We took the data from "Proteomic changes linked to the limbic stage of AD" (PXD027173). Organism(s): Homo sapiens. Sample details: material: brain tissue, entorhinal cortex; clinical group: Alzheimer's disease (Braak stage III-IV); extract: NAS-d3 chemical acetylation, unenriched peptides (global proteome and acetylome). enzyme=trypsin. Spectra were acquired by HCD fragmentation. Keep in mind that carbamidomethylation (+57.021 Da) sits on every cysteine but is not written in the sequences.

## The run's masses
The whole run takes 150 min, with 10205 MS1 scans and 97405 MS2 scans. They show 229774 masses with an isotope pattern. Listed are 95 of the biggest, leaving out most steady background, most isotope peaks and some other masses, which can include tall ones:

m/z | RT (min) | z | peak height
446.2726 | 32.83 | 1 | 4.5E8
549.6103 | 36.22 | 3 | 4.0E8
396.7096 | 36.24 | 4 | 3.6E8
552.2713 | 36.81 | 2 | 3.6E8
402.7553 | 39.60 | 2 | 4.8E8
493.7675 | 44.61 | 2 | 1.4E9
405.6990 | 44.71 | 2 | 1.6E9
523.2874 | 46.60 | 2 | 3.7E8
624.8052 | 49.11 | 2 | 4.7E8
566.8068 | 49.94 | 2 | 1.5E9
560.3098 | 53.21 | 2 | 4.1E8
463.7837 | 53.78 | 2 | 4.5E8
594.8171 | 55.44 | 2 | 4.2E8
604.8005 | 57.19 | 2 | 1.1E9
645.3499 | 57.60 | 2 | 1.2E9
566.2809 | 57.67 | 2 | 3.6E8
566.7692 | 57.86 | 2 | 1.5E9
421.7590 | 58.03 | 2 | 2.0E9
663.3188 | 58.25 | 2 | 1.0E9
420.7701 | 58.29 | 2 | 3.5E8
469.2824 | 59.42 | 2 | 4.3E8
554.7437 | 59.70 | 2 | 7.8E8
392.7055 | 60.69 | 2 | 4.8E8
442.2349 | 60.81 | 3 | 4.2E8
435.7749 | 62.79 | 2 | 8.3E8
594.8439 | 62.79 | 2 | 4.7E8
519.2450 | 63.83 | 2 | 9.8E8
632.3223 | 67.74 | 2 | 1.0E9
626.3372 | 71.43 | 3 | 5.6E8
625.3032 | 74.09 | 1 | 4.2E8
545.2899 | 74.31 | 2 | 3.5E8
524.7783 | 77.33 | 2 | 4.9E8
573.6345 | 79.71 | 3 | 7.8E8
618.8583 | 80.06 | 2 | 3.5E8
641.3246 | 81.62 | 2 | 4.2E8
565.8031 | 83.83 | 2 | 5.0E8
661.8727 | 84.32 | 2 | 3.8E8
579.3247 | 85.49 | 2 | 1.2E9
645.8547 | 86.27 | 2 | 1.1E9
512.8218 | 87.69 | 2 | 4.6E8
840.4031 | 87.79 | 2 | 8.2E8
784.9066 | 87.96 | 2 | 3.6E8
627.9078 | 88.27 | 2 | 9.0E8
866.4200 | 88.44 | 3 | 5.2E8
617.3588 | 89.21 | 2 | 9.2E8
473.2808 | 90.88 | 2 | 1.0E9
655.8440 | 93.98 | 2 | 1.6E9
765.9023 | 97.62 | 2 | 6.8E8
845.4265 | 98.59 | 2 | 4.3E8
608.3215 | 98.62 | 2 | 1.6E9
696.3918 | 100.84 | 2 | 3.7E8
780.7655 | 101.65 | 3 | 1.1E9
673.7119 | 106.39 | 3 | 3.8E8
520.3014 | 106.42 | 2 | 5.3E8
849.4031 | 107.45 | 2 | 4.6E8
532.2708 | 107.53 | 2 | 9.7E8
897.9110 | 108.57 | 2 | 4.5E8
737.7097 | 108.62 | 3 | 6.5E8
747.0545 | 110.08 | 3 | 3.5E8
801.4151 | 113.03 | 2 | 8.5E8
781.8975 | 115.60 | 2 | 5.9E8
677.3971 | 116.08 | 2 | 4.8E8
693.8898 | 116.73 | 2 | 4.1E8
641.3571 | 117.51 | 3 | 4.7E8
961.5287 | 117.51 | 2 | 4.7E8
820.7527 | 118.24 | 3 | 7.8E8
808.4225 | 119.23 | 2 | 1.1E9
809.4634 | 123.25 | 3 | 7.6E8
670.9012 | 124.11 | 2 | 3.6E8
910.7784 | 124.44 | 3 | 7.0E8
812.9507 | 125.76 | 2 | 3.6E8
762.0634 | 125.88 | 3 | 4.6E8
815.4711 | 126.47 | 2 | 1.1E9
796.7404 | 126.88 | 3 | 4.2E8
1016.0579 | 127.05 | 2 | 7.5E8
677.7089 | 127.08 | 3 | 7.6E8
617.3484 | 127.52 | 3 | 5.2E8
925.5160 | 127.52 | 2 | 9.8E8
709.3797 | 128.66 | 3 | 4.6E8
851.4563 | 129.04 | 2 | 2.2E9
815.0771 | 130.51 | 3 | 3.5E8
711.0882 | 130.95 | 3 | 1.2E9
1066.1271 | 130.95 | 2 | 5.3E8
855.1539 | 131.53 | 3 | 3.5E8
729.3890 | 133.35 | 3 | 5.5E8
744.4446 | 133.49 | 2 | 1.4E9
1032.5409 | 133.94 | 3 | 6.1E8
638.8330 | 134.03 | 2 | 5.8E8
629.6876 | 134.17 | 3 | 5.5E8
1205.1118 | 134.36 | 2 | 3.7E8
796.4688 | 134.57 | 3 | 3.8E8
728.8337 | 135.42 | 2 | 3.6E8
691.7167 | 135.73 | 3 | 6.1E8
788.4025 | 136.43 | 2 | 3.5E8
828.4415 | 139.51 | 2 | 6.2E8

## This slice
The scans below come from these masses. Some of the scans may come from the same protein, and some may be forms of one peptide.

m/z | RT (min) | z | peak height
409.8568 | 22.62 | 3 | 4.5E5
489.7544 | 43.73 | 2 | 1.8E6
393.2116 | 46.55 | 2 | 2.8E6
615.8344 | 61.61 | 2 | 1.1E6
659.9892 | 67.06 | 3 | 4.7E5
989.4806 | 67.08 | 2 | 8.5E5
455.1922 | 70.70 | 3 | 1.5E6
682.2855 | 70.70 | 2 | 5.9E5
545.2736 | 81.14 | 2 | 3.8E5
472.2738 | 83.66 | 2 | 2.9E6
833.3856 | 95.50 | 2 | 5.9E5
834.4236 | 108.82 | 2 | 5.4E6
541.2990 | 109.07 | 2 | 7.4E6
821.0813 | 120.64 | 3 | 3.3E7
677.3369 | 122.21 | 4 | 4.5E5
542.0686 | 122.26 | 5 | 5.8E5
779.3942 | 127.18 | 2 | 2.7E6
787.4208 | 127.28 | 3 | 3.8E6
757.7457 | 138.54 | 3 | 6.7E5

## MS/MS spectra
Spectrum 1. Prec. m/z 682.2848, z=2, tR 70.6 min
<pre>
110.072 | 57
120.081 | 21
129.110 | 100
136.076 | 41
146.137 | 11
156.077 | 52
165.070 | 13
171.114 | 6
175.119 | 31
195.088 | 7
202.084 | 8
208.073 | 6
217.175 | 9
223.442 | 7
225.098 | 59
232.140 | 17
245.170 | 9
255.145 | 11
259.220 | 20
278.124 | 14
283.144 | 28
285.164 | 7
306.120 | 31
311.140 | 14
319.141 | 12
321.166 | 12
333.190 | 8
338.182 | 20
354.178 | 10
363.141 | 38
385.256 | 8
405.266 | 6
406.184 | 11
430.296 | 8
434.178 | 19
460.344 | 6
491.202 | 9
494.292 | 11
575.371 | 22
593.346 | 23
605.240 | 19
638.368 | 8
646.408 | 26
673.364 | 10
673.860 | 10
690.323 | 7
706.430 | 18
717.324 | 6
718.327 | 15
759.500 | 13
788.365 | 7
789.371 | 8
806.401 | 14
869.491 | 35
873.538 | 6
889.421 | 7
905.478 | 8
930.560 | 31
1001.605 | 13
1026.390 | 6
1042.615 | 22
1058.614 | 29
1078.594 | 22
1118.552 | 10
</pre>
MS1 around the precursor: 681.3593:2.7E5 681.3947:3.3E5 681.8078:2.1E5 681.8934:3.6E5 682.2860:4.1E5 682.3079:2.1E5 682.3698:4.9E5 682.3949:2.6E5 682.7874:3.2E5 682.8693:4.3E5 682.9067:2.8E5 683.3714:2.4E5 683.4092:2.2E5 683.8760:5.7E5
Assignments:
* 156.077 = y1 +H
* 319.141 = y2 +Y
* 1026.390 = y8
* 225.098 = b2 +SH
* 338.182 = b3 +L
* 110.072 = imm H
* 136.076 = imm Y
Proposed sequence: SHLANEMMMYH (prob. 45%)

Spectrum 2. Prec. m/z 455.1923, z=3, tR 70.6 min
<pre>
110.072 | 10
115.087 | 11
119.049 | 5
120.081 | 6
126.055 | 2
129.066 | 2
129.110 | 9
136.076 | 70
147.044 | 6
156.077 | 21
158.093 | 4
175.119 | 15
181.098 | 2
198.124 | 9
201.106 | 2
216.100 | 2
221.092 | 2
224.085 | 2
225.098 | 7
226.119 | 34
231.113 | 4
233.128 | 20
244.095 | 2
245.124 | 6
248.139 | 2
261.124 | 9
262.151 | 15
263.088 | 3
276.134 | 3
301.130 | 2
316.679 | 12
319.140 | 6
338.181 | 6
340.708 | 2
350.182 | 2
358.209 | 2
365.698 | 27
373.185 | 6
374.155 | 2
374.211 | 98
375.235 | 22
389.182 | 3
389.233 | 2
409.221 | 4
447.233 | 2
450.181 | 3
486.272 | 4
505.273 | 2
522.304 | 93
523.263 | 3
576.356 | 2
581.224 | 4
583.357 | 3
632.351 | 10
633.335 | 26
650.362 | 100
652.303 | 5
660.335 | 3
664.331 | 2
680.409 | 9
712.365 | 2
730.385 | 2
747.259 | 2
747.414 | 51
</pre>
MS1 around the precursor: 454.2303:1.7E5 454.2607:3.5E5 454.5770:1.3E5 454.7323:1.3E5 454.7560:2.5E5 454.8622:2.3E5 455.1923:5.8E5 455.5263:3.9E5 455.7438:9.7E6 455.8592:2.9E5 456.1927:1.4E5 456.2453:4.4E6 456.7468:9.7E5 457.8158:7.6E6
Assignments:
* 156.077 = y1 +H
* 319.140 = y2 +Y
* 450.181 = y3 +M
* 581.224 = y4 +M
* 225.098 = b2 +SH
* 338.181 = b3 +L
* 409.221 = b4 +A
* 523.263 = b5 +N
* 652.303 = b6 +E
* 301.130 = y2-H2O
* 110.072 = imm H
* 136.076 = imm Y
Proposed sequence: SHLANEMMMYH (prob. 99%)

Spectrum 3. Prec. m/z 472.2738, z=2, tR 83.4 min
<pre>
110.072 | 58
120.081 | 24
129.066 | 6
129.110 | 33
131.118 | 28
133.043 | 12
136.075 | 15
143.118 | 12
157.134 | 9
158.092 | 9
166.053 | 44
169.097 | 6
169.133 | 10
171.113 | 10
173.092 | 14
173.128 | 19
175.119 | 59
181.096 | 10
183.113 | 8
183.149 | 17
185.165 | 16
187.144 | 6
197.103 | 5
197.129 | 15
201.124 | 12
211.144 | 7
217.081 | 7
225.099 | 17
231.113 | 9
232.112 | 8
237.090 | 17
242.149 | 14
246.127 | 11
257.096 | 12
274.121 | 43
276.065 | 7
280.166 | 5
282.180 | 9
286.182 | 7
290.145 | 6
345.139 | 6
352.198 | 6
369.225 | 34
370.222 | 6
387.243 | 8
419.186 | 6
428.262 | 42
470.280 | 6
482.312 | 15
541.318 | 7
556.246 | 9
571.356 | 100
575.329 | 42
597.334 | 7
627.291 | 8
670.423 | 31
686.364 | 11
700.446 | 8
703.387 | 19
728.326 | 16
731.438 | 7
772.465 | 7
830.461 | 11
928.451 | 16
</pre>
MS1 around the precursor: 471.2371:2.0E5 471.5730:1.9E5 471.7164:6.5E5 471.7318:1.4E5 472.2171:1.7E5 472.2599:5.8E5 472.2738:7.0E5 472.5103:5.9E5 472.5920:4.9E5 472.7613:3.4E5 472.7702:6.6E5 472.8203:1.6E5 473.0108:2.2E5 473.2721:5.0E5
Assignments:
* 175.119 = y1 +R
* 571.356 = y5
* 286.182 = y5++
* 670.423 = y6 +V
* 830.461 = y7 +C
* 274.121 = b2 +LC
* 158.092 = y1-NH3
* 246.127 = a2
* 133.043 = imm C(cam)
Proposed sequence: LCVPVISR (prob. 95%)

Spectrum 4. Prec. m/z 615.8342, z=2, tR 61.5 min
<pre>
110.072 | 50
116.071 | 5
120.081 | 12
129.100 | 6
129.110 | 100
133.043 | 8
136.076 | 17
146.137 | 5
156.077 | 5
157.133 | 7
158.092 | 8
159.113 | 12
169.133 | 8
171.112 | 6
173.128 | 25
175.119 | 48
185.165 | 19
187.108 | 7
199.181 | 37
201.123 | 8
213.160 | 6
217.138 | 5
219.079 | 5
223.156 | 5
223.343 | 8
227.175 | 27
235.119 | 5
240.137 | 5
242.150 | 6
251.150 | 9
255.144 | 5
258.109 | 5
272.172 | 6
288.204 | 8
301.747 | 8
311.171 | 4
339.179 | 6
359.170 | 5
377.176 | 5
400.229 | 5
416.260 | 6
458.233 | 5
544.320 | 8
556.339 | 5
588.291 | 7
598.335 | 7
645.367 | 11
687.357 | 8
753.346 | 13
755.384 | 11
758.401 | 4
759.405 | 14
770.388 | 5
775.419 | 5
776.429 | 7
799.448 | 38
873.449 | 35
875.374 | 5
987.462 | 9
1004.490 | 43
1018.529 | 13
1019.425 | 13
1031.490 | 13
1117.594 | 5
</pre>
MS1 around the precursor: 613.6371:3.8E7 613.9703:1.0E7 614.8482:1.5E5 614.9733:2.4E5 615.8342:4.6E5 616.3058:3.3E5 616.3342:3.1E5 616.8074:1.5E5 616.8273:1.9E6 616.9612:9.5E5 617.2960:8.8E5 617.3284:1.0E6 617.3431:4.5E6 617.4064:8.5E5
Assignments:
* 175.119 = y1 +R
* 288.204 = y2 +L
* 416.260 = y3 +Q
* 544.320 = y4 +Q
* 645.367 = y5 +T
* 759.405 = y6 +N
* 873.449 = y7 +N
* 1004.490 = y8 +M
* 1117.594 = y9 +L
* 227.175 = b2 +IL
* 687.357 = b6
* 158.092 = y1-NH3
* 987.462 = y8-NH3
* 199.181 = a2
Proposed sequence: ILMNNTQQLR (prob. 99%)

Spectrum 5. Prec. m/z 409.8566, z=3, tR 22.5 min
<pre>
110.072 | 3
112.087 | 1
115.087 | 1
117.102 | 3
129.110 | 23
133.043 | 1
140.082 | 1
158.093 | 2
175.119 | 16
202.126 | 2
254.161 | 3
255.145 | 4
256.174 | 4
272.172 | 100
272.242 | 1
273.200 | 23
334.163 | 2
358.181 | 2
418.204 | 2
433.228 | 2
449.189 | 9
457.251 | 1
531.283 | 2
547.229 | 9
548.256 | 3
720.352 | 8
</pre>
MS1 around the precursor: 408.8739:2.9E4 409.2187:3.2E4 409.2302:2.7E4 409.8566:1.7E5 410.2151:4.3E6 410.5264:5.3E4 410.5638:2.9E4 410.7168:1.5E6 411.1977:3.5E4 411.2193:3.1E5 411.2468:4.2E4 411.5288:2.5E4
Assignments:
* 175.119 = y1 +R
* 418.204 = y3 +NE
* 531.283 = y4 +L
* 158.093 = y1-NH3
* 110.072 = imm H
* 112.087 = imm R-NH3
* 133.043 = imm C(cam)
Proposed sequence: HQAECALNER (prob. 90%)

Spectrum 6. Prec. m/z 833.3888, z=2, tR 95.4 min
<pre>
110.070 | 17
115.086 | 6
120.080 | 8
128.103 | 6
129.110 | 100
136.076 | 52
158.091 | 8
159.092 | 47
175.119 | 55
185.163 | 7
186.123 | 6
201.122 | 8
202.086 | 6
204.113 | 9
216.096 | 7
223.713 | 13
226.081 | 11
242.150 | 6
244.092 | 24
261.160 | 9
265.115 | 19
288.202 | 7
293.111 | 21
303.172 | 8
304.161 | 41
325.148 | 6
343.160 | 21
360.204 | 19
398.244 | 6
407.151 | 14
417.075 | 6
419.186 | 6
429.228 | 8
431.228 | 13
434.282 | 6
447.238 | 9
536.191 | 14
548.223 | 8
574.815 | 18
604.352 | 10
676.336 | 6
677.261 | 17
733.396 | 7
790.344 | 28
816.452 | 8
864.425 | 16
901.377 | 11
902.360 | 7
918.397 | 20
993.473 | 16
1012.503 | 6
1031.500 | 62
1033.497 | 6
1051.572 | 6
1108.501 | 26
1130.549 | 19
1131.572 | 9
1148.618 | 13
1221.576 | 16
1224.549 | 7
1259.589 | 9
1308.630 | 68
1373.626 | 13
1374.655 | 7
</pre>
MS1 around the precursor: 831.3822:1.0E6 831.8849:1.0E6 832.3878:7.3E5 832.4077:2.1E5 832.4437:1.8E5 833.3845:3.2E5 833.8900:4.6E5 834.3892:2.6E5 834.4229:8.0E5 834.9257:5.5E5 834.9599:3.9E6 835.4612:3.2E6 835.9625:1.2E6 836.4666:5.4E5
Assignments:
* 175.119 = y1 +R
* 304.161 = y2 +E
* 419.186 = y3 +D
* 548.223 = y4 +E
* 677.261 = y5 +E
* 790.344 = y6 +L
* 918.397 = y7 +Q
* 1031.500 = y8 +L
* 1130.549 = y9 +V
* 1259.589 = y10 +E
* 1373.626 = y11 +N
* 293.111 = b2 +YE
* 407.151 = b3 +N
* 536.191 = b4 +E
* 158.091 = y1-NH3
* 901.377 = y7-NH3
* 265.115 = a2
* 325.148 = int. NEV-H2O
* 343.160 = int. NEV
* 129.110 = imm R
* 136.076 = imm Y
Proposed sequence: YENEVLQLEEDER (prob. 99%)

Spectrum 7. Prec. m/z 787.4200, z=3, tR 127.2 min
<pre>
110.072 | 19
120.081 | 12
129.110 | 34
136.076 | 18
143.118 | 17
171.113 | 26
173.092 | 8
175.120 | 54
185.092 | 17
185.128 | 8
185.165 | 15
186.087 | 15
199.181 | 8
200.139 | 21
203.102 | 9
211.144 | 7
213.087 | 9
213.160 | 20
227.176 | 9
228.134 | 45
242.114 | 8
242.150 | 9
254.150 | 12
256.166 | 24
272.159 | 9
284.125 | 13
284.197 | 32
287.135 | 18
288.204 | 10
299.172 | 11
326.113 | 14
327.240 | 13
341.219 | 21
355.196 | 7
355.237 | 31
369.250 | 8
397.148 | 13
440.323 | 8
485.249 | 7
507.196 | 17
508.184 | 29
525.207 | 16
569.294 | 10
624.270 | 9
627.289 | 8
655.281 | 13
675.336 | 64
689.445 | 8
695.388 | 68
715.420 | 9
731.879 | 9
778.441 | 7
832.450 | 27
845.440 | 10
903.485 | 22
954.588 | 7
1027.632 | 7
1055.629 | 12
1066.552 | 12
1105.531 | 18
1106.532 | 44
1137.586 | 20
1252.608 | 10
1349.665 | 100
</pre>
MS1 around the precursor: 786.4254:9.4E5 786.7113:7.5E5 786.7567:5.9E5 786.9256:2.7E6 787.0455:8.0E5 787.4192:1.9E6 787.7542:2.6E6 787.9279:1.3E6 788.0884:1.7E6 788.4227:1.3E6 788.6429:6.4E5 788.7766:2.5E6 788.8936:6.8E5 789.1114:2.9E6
Assignments:
* 175.120 = y1 +R
* 485.249 = y3 +FY
* 695.388 = y5 +PL
* 832.450 = y6 +H
* 903.485 = y7 +A
* 1066.552 = y8 +Y
* 1137.586 = y9 +A
* 569.294 = y9++
* 1252.608 = y10 +D
* 1349.665 = y11 +P
* 675.336 = y11++
* 731.879 = y12++ +I
* 845.440 = y14++ +LN
* 171.113 = b2 +VA
* 272.159 = b3 +T
* 254.150 = b3-H2O
* 355.196 = b4-H2O
* 143.118 = a2
* 173.092 = int. AT
* 185.092 = int. PD-CO
* 186.087 = int. GQ
* 199.181 = int. IL-CO
* 200.139 = int. LN-CO
* 203.102 = int. TT
* 211.144 = int. IP
* 213.087 = int. PD
* 227.176 = int. IL
* 228.134 = int. LN
* 242.150 = int. QI
* 284.125 = int. PDA
* 287.135 = int. TGQ
* 299.172 = int. GQI
* 341.219 = int. ILN
* 355.237 = int. QIL
* 655.281 = int. PDAYAH
* 110.072 = imm H
* 120.081 = imm F
* 136.076 = imm Y
Proposed sequence: VATTGQILNIPDAYAHPLFYR (prob. 99%)

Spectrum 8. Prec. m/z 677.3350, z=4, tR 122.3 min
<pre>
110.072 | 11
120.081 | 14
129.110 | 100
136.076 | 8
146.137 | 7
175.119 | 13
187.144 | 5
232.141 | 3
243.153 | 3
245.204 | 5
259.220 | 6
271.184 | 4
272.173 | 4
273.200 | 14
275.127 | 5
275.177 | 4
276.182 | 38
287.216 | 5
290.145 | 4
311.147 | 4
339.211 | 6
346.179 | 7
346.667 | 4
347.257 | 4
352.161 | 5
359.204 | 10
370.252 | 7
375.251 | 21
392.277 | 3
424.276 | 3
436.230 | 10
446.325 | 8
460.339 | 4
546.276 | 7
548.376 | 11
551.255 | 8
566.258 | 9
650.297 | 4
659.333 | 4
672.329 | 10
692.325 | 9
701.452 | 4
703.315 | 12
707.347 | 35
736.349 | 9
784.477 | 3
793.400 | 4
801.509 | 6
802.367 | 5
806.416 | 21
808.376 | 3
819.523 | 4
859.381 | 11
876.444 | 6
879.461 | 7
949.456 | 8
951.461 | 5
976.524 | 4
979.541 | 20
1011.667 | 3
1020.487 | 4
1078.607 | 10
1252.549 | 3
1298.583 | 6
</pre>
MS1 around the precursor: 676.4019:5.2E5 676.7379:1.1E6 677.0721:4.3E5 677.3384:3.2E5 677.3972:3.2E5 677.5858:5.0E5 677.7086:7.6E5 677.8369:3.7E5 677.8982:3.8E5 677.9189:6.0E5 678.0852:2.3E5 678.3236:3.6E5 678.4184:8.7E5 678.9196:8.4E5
Assignments:
* 175.119 = y1 +R
* 546.276 = y4 +HFS
* 808.376 = y6 +FD
* 1252.549 = y10
* 859.381 = y14++
* 951.461 = y16++ +AI
* 672.329 = y17+++ +I
* 275.127 = b2 +HH
* 311.147 = b5++ +FAQ
* 692.325 = b6 +A
* 346.667 = b6++
* 876.444 = b8 +IA
* 110.072 = imm H
* 120.081 = imm F
Proposed sequence: HHFAQAIAILNTHGCNIFDHFSR (prob. 90%)

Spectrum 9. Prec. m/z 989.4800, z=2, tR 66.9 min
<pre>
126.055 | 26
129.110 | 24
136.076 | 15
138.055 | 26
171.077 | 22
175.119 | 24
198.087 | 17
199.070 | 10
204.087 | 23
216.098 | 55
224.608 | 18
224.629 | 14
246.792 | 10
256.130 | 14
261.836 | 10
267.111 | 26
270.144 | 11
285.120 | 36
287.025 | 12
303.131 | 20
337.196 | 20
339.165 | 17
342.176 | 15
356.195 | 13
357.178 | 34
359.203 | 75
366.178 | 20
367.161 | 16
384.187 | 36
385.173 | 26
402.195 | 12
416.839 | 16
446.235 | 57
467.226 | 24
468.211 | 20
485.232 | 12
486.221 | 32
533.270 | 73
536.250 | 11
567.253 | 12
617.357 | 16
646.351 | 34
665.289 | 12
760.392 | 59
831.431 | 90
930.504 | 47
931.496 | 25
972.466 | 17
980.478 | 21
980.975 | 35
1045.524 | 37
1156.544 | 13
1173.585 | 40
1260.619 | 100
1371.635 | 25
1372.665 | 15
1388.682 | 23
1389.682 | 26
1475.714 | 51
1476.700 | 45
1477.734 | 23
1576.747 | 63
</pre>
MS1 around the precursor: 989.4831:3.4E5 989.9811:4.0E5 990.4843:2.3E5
Assignments:
* 175.119 = y1 +R
* 359.203 = y3 +PS
* 446.235 = y4 +S
* 533.270 = y5 +S
* 646.351 = y6 +L
* 760.392 = y7 +N
* 831.431 = y8 +A
* 930.504 = y9 +V
* 1045.524 = y10 +D
* 1173.585 = y11 +Q
* 1260.619 = y12 +S
* 1388.682 = y13 +Q
* 1475.714 = y14 +S
* 1576.747 = y15 +T
* 216.098 = b2 +QS
* 303.131 = b3 +S
* 402.195 = b4 +V
* 342.176 = y3-NH3
* 1156.544 = y11-NH3
* 1371.635 = y13-NH3
* 198.087 = b2-H2O
* 199.070 = b2-NH3
* 285.120 = b3-H2O
* 384.187 = b4-H2O
* 385.173 = b4-NH3
* 485.232 = b5-H2O
* 486.221 = b5-NH3
* 980.478 = parent-H2O++
* 980.975 = parent-NH3++
* 1389.682 = y13 M+1
Proposed sequence: QSSVTSQSQDVANLSSPSR (prob. 99%)

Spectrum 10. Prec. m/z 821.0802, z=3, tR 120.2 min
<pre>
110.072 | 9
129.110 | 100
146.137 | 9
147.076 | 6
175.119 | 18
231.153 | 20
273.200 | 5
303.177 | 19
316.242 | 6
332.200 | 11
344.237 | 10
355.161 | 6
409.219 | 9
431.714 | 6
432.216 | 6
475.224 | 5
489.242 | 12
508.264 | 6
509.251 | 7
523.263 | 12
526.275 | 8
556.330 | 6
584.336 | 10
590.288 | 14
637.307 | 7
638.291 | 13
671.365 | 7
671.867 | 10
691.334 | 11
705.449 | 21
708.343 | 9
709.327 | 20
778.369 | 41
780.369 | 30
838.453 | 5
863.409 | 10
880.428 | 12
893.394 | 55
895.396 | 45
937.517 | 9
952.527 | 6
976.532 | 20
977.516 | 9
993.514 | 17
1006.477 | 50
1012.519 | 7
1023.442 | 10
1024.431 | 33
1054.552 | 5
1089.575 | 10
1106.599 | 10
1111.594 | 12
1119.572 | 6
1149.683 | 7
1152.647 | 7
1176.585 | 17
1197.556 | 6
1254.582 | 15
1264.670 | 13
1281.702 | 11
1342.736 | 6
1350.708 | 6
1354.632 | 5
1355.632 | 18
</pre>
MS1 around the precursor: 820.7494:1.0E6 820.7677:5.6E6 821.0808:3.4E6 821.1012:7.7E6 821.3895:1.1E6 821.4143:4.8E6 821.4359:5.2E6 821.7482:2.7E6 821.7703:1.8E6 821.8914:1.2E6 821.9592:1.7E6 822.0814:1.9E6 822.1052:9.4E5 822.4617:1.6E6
Assignments: none made
Proposed sequence: unknown

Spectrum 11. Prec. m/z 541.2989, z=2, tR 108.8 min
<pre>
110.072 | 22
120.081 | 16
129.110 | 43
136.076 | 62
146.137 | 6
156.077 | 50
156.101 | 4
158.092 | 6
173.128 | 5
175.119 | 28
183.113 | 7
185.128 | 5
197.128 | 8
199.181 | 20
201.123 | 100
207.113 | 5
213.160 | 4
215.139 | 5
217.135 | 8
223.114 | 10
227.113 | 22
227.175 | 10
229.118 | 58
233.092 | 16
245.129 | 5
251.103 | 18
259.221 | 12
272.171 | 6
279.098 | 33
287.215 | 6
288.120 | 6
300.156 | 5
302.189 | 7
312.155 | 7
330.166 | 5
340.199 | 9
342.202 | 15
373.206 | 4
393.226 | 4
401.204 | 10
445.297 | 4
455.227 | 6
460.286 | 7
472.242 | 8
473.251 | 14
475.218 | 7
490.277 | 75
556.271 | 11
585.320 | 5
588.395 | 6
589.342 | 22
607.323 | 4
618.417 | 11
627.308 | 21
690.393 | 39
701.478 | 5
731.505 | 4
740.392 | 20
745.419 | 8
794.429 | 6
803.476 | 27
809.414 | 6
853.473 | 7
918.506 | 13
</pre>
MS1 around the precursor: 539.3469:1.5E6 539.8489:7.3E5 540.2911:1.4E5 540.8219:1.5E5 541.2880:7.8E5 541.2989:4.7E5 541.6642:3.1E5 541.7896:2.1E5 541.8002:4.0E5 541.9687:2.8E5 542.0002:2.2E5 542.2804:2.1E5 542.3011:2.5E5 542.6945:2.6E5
Assignments:
* 156.077 = y1 +H
* 227.113 = y2 +A
* 340.199 = y3 +L
* 455.227 = y4 +D
* 556.271 = y5 +T
* 627.308 = y6 +A
* 740.392 = y7 +L
* 853.473 = y8 +I
* 229.118 = b2 +DI
* 342.202 = b3 +I
* 201.123 = a2
* 288.120 = int. ATD
* 300.156 = int. DLA
* 312.155 = int. TDL-H2O
* 330.166 = int. TDL
* 401.204 = int. LATD
* 110.072 = imm H
Proposed sequence: DIILATDLAH (prob. 99%)

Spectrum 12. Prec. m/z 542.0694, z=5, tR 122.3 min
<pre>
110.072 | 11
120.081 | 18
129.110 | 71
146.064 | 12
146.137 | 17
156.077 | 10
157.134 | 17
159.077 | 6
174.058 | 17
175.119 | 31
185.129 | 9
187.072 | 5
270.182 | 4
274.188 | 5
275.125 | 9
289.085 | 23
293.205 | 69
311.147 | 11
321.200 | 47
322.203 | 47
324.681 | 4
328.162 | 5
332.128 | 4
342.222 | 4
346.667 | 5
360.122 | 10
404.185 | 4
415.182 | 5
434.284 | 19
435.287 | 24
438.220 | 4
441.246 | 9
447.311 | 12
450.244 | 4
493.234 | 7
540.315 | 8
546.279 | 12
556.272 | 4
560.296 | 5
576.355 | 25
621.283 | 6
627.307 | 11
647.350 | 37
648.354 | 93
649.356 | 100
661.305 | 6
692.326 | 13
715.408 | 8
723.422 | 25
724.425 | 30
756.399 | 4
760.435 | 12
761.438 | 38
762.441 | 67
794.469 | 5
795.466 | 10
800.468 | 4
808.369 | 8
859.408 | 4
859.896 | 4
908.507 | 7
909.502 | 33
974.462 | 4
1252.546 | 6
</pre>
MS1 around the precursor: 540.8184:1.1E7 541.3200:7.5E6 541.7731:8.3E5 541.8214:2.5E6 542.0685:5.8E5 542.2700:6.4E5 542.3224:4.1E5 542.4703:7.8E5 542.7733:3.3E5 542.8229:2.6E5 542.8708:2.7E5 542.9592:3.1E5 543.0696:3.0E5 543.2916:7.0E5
The same neutral mass as scan 8, at another charge and at about the same time. Recurring here: scan 8's b2, b5++, b6, b6++, y1, y4, y6 and y10.
Assignments:
* 175.119 = y1 +R
* 546.279 = y4 +HFS
* 661.305 = y5 +D
* 808.369 = y6 +F
* 1252.546 = y10
* 859.408 = y14++
* 275.125 = b2 +HH
* 493.234 = b4 +FA
* 621.283 = b5 +Q
* 311.147 = b5++
* 692.326 = b6 +A
* 346.667 = b6++
* 756.399 = b14++
* 404.185 = b3-H2O
* 110.072 = imm H
* 120.081 = imm F
Proposed sequence: HHFAQAIAILNTHGCNIFDHFSR (prob. 90%)

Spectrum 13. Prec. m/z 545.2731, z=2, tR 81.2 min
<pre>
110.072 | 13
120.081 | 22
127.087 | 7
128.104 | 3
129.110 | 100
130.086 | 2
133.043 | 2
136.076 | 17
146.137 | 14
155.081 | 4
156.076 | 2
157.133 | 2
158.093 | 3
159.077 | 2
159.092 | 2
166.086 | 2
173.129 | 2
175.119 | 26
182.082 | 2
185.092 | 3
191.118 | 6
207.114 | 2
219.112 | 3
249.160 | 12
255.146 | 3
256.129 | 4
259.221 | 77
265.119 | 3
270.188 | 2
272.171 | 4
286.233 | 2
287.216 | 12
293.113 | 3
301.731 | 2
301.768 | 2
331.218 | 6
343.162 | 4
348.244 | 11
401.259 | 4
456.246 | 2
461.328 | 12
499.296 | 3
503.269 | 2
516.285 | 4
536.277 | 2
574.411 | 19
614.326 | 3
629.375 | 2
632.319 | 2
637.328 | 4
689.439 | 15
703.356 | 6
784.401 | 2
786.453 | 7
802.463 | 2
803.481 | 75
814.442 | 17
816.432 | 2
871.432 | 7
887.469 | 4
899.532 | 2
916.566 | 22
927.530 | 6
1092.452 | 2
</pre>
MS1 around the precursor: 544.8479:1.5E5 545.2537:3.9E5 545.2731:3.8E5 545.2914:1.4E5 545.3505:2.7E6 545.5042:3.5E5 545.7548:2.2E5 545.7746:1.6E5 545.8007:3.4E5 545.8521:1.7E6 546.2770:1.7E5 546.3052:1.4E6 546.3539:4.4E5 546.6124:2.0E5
Assignments:
* 175.119 = y1 +R
* 272.171 = y2 +P
* 536.277 = y4 +YT
* 637.328 = y5 +T
* 784.401 = y6 +F
* 871.432 = y7 +S
* 219.112 = b2 +FA
* 158.093 = y1-NH3
* 255.146 = y2-NH3
* 191.118 = a2
* 120.081 = imm F
* 136.076 = imm Y
Proposed sequence: FASFTYTPR (prob. 90%)

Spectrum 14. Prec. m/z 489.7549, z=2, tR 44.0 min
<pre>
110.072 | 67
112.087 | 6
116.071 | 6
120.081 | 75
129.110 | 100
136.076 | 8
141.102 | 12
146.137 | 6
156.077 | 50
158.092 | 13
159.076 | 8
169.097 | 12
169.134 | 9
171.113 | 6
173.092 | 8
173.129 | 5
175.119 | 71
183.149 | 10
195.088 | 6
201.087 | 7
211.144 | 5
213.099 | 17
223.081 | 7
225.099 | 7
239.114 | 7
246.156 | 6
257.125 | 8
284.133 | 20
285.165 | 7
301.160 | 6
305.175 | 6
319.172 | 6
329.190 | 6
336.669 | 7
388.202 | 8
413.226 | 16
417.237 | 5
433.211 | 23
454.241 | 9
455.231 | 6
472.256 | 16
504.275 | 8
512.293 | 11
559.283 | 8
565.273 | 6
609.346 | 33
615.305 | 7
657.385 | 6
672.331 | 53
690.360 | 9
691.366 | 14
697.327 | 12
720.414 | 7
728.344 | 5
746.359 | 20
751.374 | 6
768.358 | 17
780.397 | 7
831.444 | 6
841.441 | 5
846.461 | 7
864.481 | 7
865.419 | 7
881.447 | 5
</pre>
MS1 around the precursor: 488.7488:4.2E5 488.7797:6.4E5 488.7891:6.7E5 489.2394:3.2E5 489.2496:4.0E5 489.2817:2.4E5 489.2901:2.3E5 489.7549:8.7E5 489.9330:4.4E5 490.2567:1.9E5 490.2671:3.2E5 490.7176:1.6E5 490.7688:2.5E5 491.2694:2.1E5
Assignments:
* 156.077 = y1 +H
* 213.099 = y2 +G
* 284.133 = y3 +A
* 454.241 = y5 +GI
* 697.327 = y7 +DQ
* 768.358 = y8 +A
* 865.419 = y9 +P
* 433.211 = y9++
* 211.144 = b2 +IP
* 195.088 = y2-H2O
* 183.149 = a2
* 110.072 = imm H
Proposed sequence: IPADQGIAGH (prob. 99%)

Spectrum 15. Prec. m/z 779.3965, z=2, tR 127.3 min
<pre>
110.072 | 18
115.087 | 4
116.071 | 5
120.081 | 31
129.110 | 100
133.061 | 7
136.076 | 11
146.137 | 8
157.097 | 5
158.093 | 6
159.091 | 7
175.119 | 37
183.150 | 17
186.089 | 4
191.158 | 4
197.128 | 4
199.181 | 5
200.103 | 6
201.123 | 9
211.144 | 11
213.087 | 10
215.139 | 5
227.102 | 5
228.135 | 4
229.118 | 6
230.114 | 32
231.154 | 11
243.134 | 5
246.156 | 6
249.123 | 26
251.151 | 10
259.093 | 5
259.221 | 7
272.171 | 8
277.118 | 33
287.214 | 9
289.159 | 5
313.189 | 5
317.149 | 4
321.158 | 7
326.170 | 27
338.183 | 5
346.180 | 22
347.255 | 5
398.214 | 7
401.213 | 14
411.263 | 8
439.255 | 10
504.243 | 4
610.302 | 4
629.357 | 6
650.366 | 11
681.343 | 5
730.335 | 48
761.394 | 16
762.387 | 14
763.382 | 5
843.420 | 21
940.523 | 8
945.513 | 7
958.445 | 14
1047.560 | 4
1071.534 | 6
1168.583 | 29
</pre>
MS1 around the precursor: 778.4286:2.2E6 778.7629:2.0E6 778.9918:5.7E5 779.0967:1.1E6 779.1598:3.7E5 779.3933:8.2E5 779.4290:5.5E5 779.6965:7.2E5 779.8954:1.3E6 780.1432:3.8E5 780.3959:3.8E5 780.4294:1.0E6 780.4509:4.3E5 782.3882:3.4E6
Assignments:
* 175.119 = y1 +R
* 246.156 = y2 +A
* 504.243 = y4 +EE
* 730.335 = y6 +PE
* 843.420 = y7 +I
* 958.445 = y8 +D
* 1071.534 = y9 +L
* 1168.583 = y10 +P
* 277.118 = b2 +FE
* 158.093 = y1-NH3
* 249.123 = a2
* 326.170 = int. PLD
* 439.255 = int. LPLD
* 120.081 = imm F
Proposed sequence: FELPLDIPEEEAR (prob. 99%)

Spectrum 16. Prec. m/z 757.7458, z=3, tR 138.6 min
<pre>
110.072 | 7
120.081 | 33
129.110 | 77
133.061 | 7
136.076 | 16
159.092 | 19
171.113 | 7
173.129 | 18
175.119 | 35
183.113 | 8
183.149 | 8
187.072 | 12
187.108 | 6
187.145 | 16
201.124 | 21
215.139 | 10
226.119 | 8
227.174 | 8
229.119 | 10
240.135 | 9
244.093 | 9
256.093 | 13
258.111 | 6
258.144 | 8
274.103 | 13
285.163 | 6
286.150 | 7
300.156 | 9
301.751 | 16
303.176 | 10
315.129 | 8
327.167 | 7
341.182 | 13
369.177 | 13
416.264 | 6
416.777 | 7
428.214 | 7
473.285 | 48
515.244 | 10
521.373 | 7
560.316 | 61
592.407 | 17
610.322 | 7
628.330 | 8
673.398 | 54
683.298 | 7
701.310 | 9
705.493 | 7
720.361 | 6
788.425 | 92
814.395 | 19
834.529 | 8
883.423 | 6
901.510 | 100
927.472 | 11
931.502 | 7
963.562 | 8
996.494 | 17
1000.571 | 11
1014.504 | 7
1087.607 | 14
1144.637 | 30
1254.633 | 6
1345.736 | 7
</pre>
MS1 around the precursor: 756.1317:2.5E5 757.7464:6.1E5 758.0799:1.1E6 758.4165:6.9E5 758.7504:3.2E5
Assignments:
* 175.119 = y1 +R
* 303.176 = y2 +Q
* 416.264 = y3 +L
* 473.285 = y4 +G
* 560.316 = y5 +S
* 673.398 = y6 +I
* 788.425 = y7 +D
* 901.510 = y8 +I
* 1000.571 = y9 +V
* 1087.607 = y10 +S
* 1144.637 = y11 +G
* 187.072 = b2 +AD
* 274.103 = b3 +S
* 515.244 = b5 +LQ
* 701.310 = b7 +DA
* 814.395 = b8 +L
* 927.472 = b9 +L
* 1014.504 = b10 +S
* 286.150 = y2-NH3
* 256.093 = b3-H2O
* 369.177 = b4-H2O
* 683.298 = b7-H2O
* 996.494 = b10-H2O
* 1254.633 = b13-NH3
* 171.113 = int. LG
* 173.129 = int. SL-CO
* 183.113 = int. SL-H2O
* 187.108 = int. SV
* 201.124 = int. SL
* 227.174 = int. LL
* 229.119 = int. ID
* 240.135 = int. SLG-H2O
* 244.093 = int. QD
* 258.144 = int. SLG
* 300.156 = int. DAL
* 315.129 = int. QDA
* 428.214 = int. LQDA
Proposed sequence: ADSLQDALLSLGSVIDISGLQR (prob. 99%)

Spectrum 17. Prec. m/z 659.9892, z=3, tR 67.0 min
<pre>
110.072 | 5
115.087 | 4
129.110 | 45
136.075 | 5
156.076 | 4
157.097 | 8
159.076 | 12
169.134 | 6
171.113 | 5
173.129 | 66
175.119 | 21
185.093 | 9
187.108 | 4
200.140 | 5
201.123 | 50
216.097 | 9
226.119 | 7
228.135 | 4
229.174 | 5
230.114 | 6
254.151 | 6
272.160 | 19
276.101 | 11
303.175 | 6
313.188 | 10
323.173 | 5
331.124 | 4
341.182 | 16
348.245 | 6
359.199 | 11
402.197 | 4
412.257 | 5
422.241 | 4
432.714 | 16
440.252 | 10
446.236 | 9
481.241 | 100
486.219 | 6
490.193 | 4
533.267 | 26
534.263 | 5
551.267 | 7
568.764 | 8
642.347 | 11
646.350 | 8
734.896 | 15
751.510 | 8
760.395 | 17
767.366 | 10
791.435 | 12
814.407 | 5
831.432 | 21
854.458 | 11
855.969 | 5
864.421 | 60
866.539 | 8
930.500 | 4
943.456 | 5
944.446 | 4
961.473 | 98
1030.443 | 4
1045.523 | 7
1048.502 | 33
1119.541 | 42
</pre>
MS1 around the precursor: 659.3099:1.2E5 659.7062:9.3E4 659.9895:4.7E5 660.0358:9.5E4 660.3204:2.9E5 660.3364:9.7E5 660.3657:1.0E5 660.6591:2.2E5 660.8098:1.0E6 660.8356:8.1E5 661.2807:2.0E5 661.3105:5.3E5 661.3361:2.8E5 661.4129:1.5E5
The same neutral mass as scan 9, in a different charge state and at about the same time. Shared peaks include that scan's y1, y4, y5, y6, y7, y8, y9 and y10.
Assignments:
* 175.119 = y1 +R
* 446.236 = y4 +SPS
* 533.267 = y5 +S
* 646.350 = y6 +L
* 760.395 = y7 +N
* 831.432 = y8 +A
* 930.500 = y9 +V
* 1045.523 = y10 +D
* 216.097 = b2 +QS
* 402.197 = b4 +SV
* 814.407 = y8-NH3
* 486.219 = b5-NH3
* 1030.443 = b10-H2O
Proposed sequence: QSSVTSQSQDVANLSSPSR (prob. 99%)

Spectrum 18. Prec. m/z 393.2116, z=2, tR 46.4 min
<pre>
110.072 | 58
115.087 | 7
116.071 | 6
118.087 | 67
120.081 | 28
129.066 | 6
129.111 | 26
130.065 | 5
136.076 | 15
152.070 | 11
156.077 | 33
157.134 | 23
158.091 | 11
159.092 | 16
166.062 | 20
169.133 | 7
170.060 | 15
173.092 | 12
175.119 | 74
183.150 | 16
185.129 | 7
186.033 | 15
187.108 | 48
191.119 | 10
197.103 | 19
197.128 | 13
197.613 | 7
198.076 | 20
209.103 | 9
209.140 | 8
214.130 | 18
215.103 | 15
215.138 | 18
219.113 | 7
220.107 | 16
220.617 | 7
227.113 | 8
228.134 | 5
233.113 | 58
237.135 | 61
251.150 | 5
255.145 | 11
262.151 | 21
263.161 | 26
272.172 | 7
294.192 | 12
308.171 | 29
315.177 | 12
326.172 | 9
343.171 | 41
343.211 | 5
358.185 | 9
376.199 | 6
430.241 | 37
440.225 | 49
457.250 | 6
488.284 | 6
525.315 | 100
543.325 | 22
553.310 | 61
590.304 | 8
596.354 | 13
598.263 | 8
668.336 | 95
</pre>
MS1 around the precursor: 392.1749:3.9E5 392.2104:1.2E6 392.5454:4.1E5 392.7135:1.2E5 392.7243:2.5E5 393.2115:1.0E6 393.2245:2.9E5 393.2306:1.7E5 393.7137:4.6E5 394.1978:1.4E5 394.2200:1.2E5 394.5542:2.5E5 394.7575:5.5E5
Assignments:
* 118.087 = y1 +V
* 233.113 = y2 +D
* 214.130 = b2 +GR
* 343.171 = b3 +E
* 440.225 = b4 +P
* 220.617 = b4++
* 553.310 = b5 +I
* 668.336 = b6 +D
* 215.103 = y2-H2O
* 197.103 = b2-NH3
* 315.177 = a3
* 525.315 = a5
* 326.172 = int. PID
Proposed sequence: GREPIDV (prob. 98%)

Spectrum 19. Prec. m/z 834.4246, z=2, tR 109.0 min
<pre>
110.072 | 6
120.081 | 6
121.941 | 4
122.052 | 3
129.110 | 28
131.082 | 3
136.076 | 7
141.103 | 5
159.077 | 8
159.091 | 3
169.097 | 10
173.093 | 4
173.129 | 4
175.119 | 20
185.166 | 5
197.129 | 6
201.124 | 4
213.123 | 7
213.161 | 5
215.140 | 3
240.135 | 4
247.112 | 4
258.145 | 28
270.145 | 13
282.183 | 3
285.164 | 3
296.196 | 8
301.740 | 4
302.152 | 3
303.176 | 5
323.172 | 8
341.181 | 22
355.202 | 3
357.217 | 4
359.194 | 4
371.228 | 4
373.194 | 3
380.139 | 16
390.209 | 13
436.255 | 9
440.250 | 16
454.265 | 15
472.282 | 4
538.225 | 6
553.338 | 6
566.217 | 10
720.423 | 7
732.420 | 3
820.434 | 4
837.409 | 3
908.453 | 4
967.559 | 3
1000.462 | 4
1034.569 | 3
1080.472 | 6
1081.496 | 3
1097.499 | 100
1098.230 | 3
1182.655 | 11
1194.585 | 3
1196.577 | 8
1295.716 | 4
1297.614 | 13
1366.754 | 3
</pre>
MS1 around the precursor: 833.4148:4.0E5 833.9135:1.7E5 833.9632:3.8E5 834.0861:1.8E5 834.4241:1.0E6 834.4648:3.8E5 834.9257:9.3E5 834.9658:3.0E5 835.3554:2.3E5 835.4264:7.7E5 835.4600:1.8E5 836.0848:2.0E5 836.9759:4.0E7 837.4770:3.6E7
Assignments:
* 175.119 = y1 +R
* 303.176 = y2 +Q
* 390.209 = y3 +S
* 1000.462 = y8
* 1097.499 = y9 +P
* 1196.577 = y10 +V
* 1297.614 = y11 +T
* 159.077 = b2 +SA
* 258.145 = b3 +V
* 371.228 = b4 +I
* 472.282 = b5 +T
* 1080.472 = y9-NH3
* 240.135 = b3-H2O
* 454.265 = b5-H2O
* 553.338 = b6-H2O
* 131.082 = a2
* 141.103 = int. PA-CO
* 169.097 = int. PA
* 173.129 = int. TV-CO
* 185.166 = int. VI-CO
* 197.129 = int. VP
* 201.124 = int. TV
* 213.161 = int. VI
* 215.140 = int. IT
* 120.081 = imm F
* 136.076 = imm Y
Proposed sequence: SAVITVPAYFNDSQR (prob. 99%)

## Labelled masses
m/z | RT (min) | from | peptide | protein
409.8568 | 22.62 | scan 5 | HQAECALNER | NCK2
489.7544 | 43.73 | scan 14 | IPADQGIAGH | PDE2A
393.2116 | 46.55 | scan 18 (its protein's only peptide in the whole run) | GREPIDV | LAMTOR4 (rests on one peptide)
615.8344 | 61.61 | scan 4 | ILMNNTQQLR | UNC13A
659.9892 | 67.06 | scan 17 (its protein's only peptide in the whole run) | QSSVTSQSQDVANLSSPSR | ATP2B2 (or a close relative) (rests on one peptide)
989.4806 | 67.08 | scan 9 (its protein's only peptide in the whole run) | QSSVTSQSQDVANLSSPSR | ATP2B2 (or a close relative) (rests on one peptide)
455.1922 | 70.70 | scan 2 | SHLANEMMMYH | PDE2A
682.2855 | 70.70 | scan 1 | SHLANEMMMYH (only a guess) | PDE2A, if the peptide is right
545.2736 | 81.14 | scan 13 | FASFTYTPR | PDE2A
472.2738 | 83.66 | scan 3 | LCVPVISR | PDE2A
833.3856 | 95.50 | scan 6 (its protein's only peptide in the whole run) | YENEVLQLEEDER | SCN1B (rests on one peptide)
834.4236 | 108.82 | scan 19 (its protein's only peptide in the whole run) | SAVITVPAYFNDSQR | HSPA2 (rests on one peptide)
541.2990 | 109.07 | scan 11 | DIILATDLAH | PDE2A
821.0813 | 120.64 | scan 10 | unknown | -
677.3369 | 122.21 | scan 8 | HHFAQAIAILNTHGCNIFDHFSR | PDE2A
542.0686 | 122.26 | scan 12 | HHFAQAIAILNTHGCNIFDHFSR | PDE2A
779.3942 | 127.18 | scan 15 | FELPLDIPEEEAR | UNC13A
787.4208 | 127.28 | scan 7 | VATTGQILNIPDAYAHPLFYR | PDE2A
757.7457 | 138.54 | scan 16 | ADSLQDALLSLGSVIDISGLQR | PDE2A

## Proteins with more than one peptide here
- Scans 2, 3, 7, 8, 11, 12, 13, 14 and 16: 8 peptides of cGMP-dependent 3',5'-cyclic phosphodiesterase (PDE2A, O00408). These scans cover residues 44-65, 331-338, 459-489, 564-574, 600-608, 729-751 and 763-772 of its 941 residues. Scan 1 may belong here too.
- Scans 4 and 15: 2 peptides of Protein unc-13 homolog A (UNC13A, Q9UPW8). These scans cover residues 127-139 and 1254-1263 of its 1703 residues.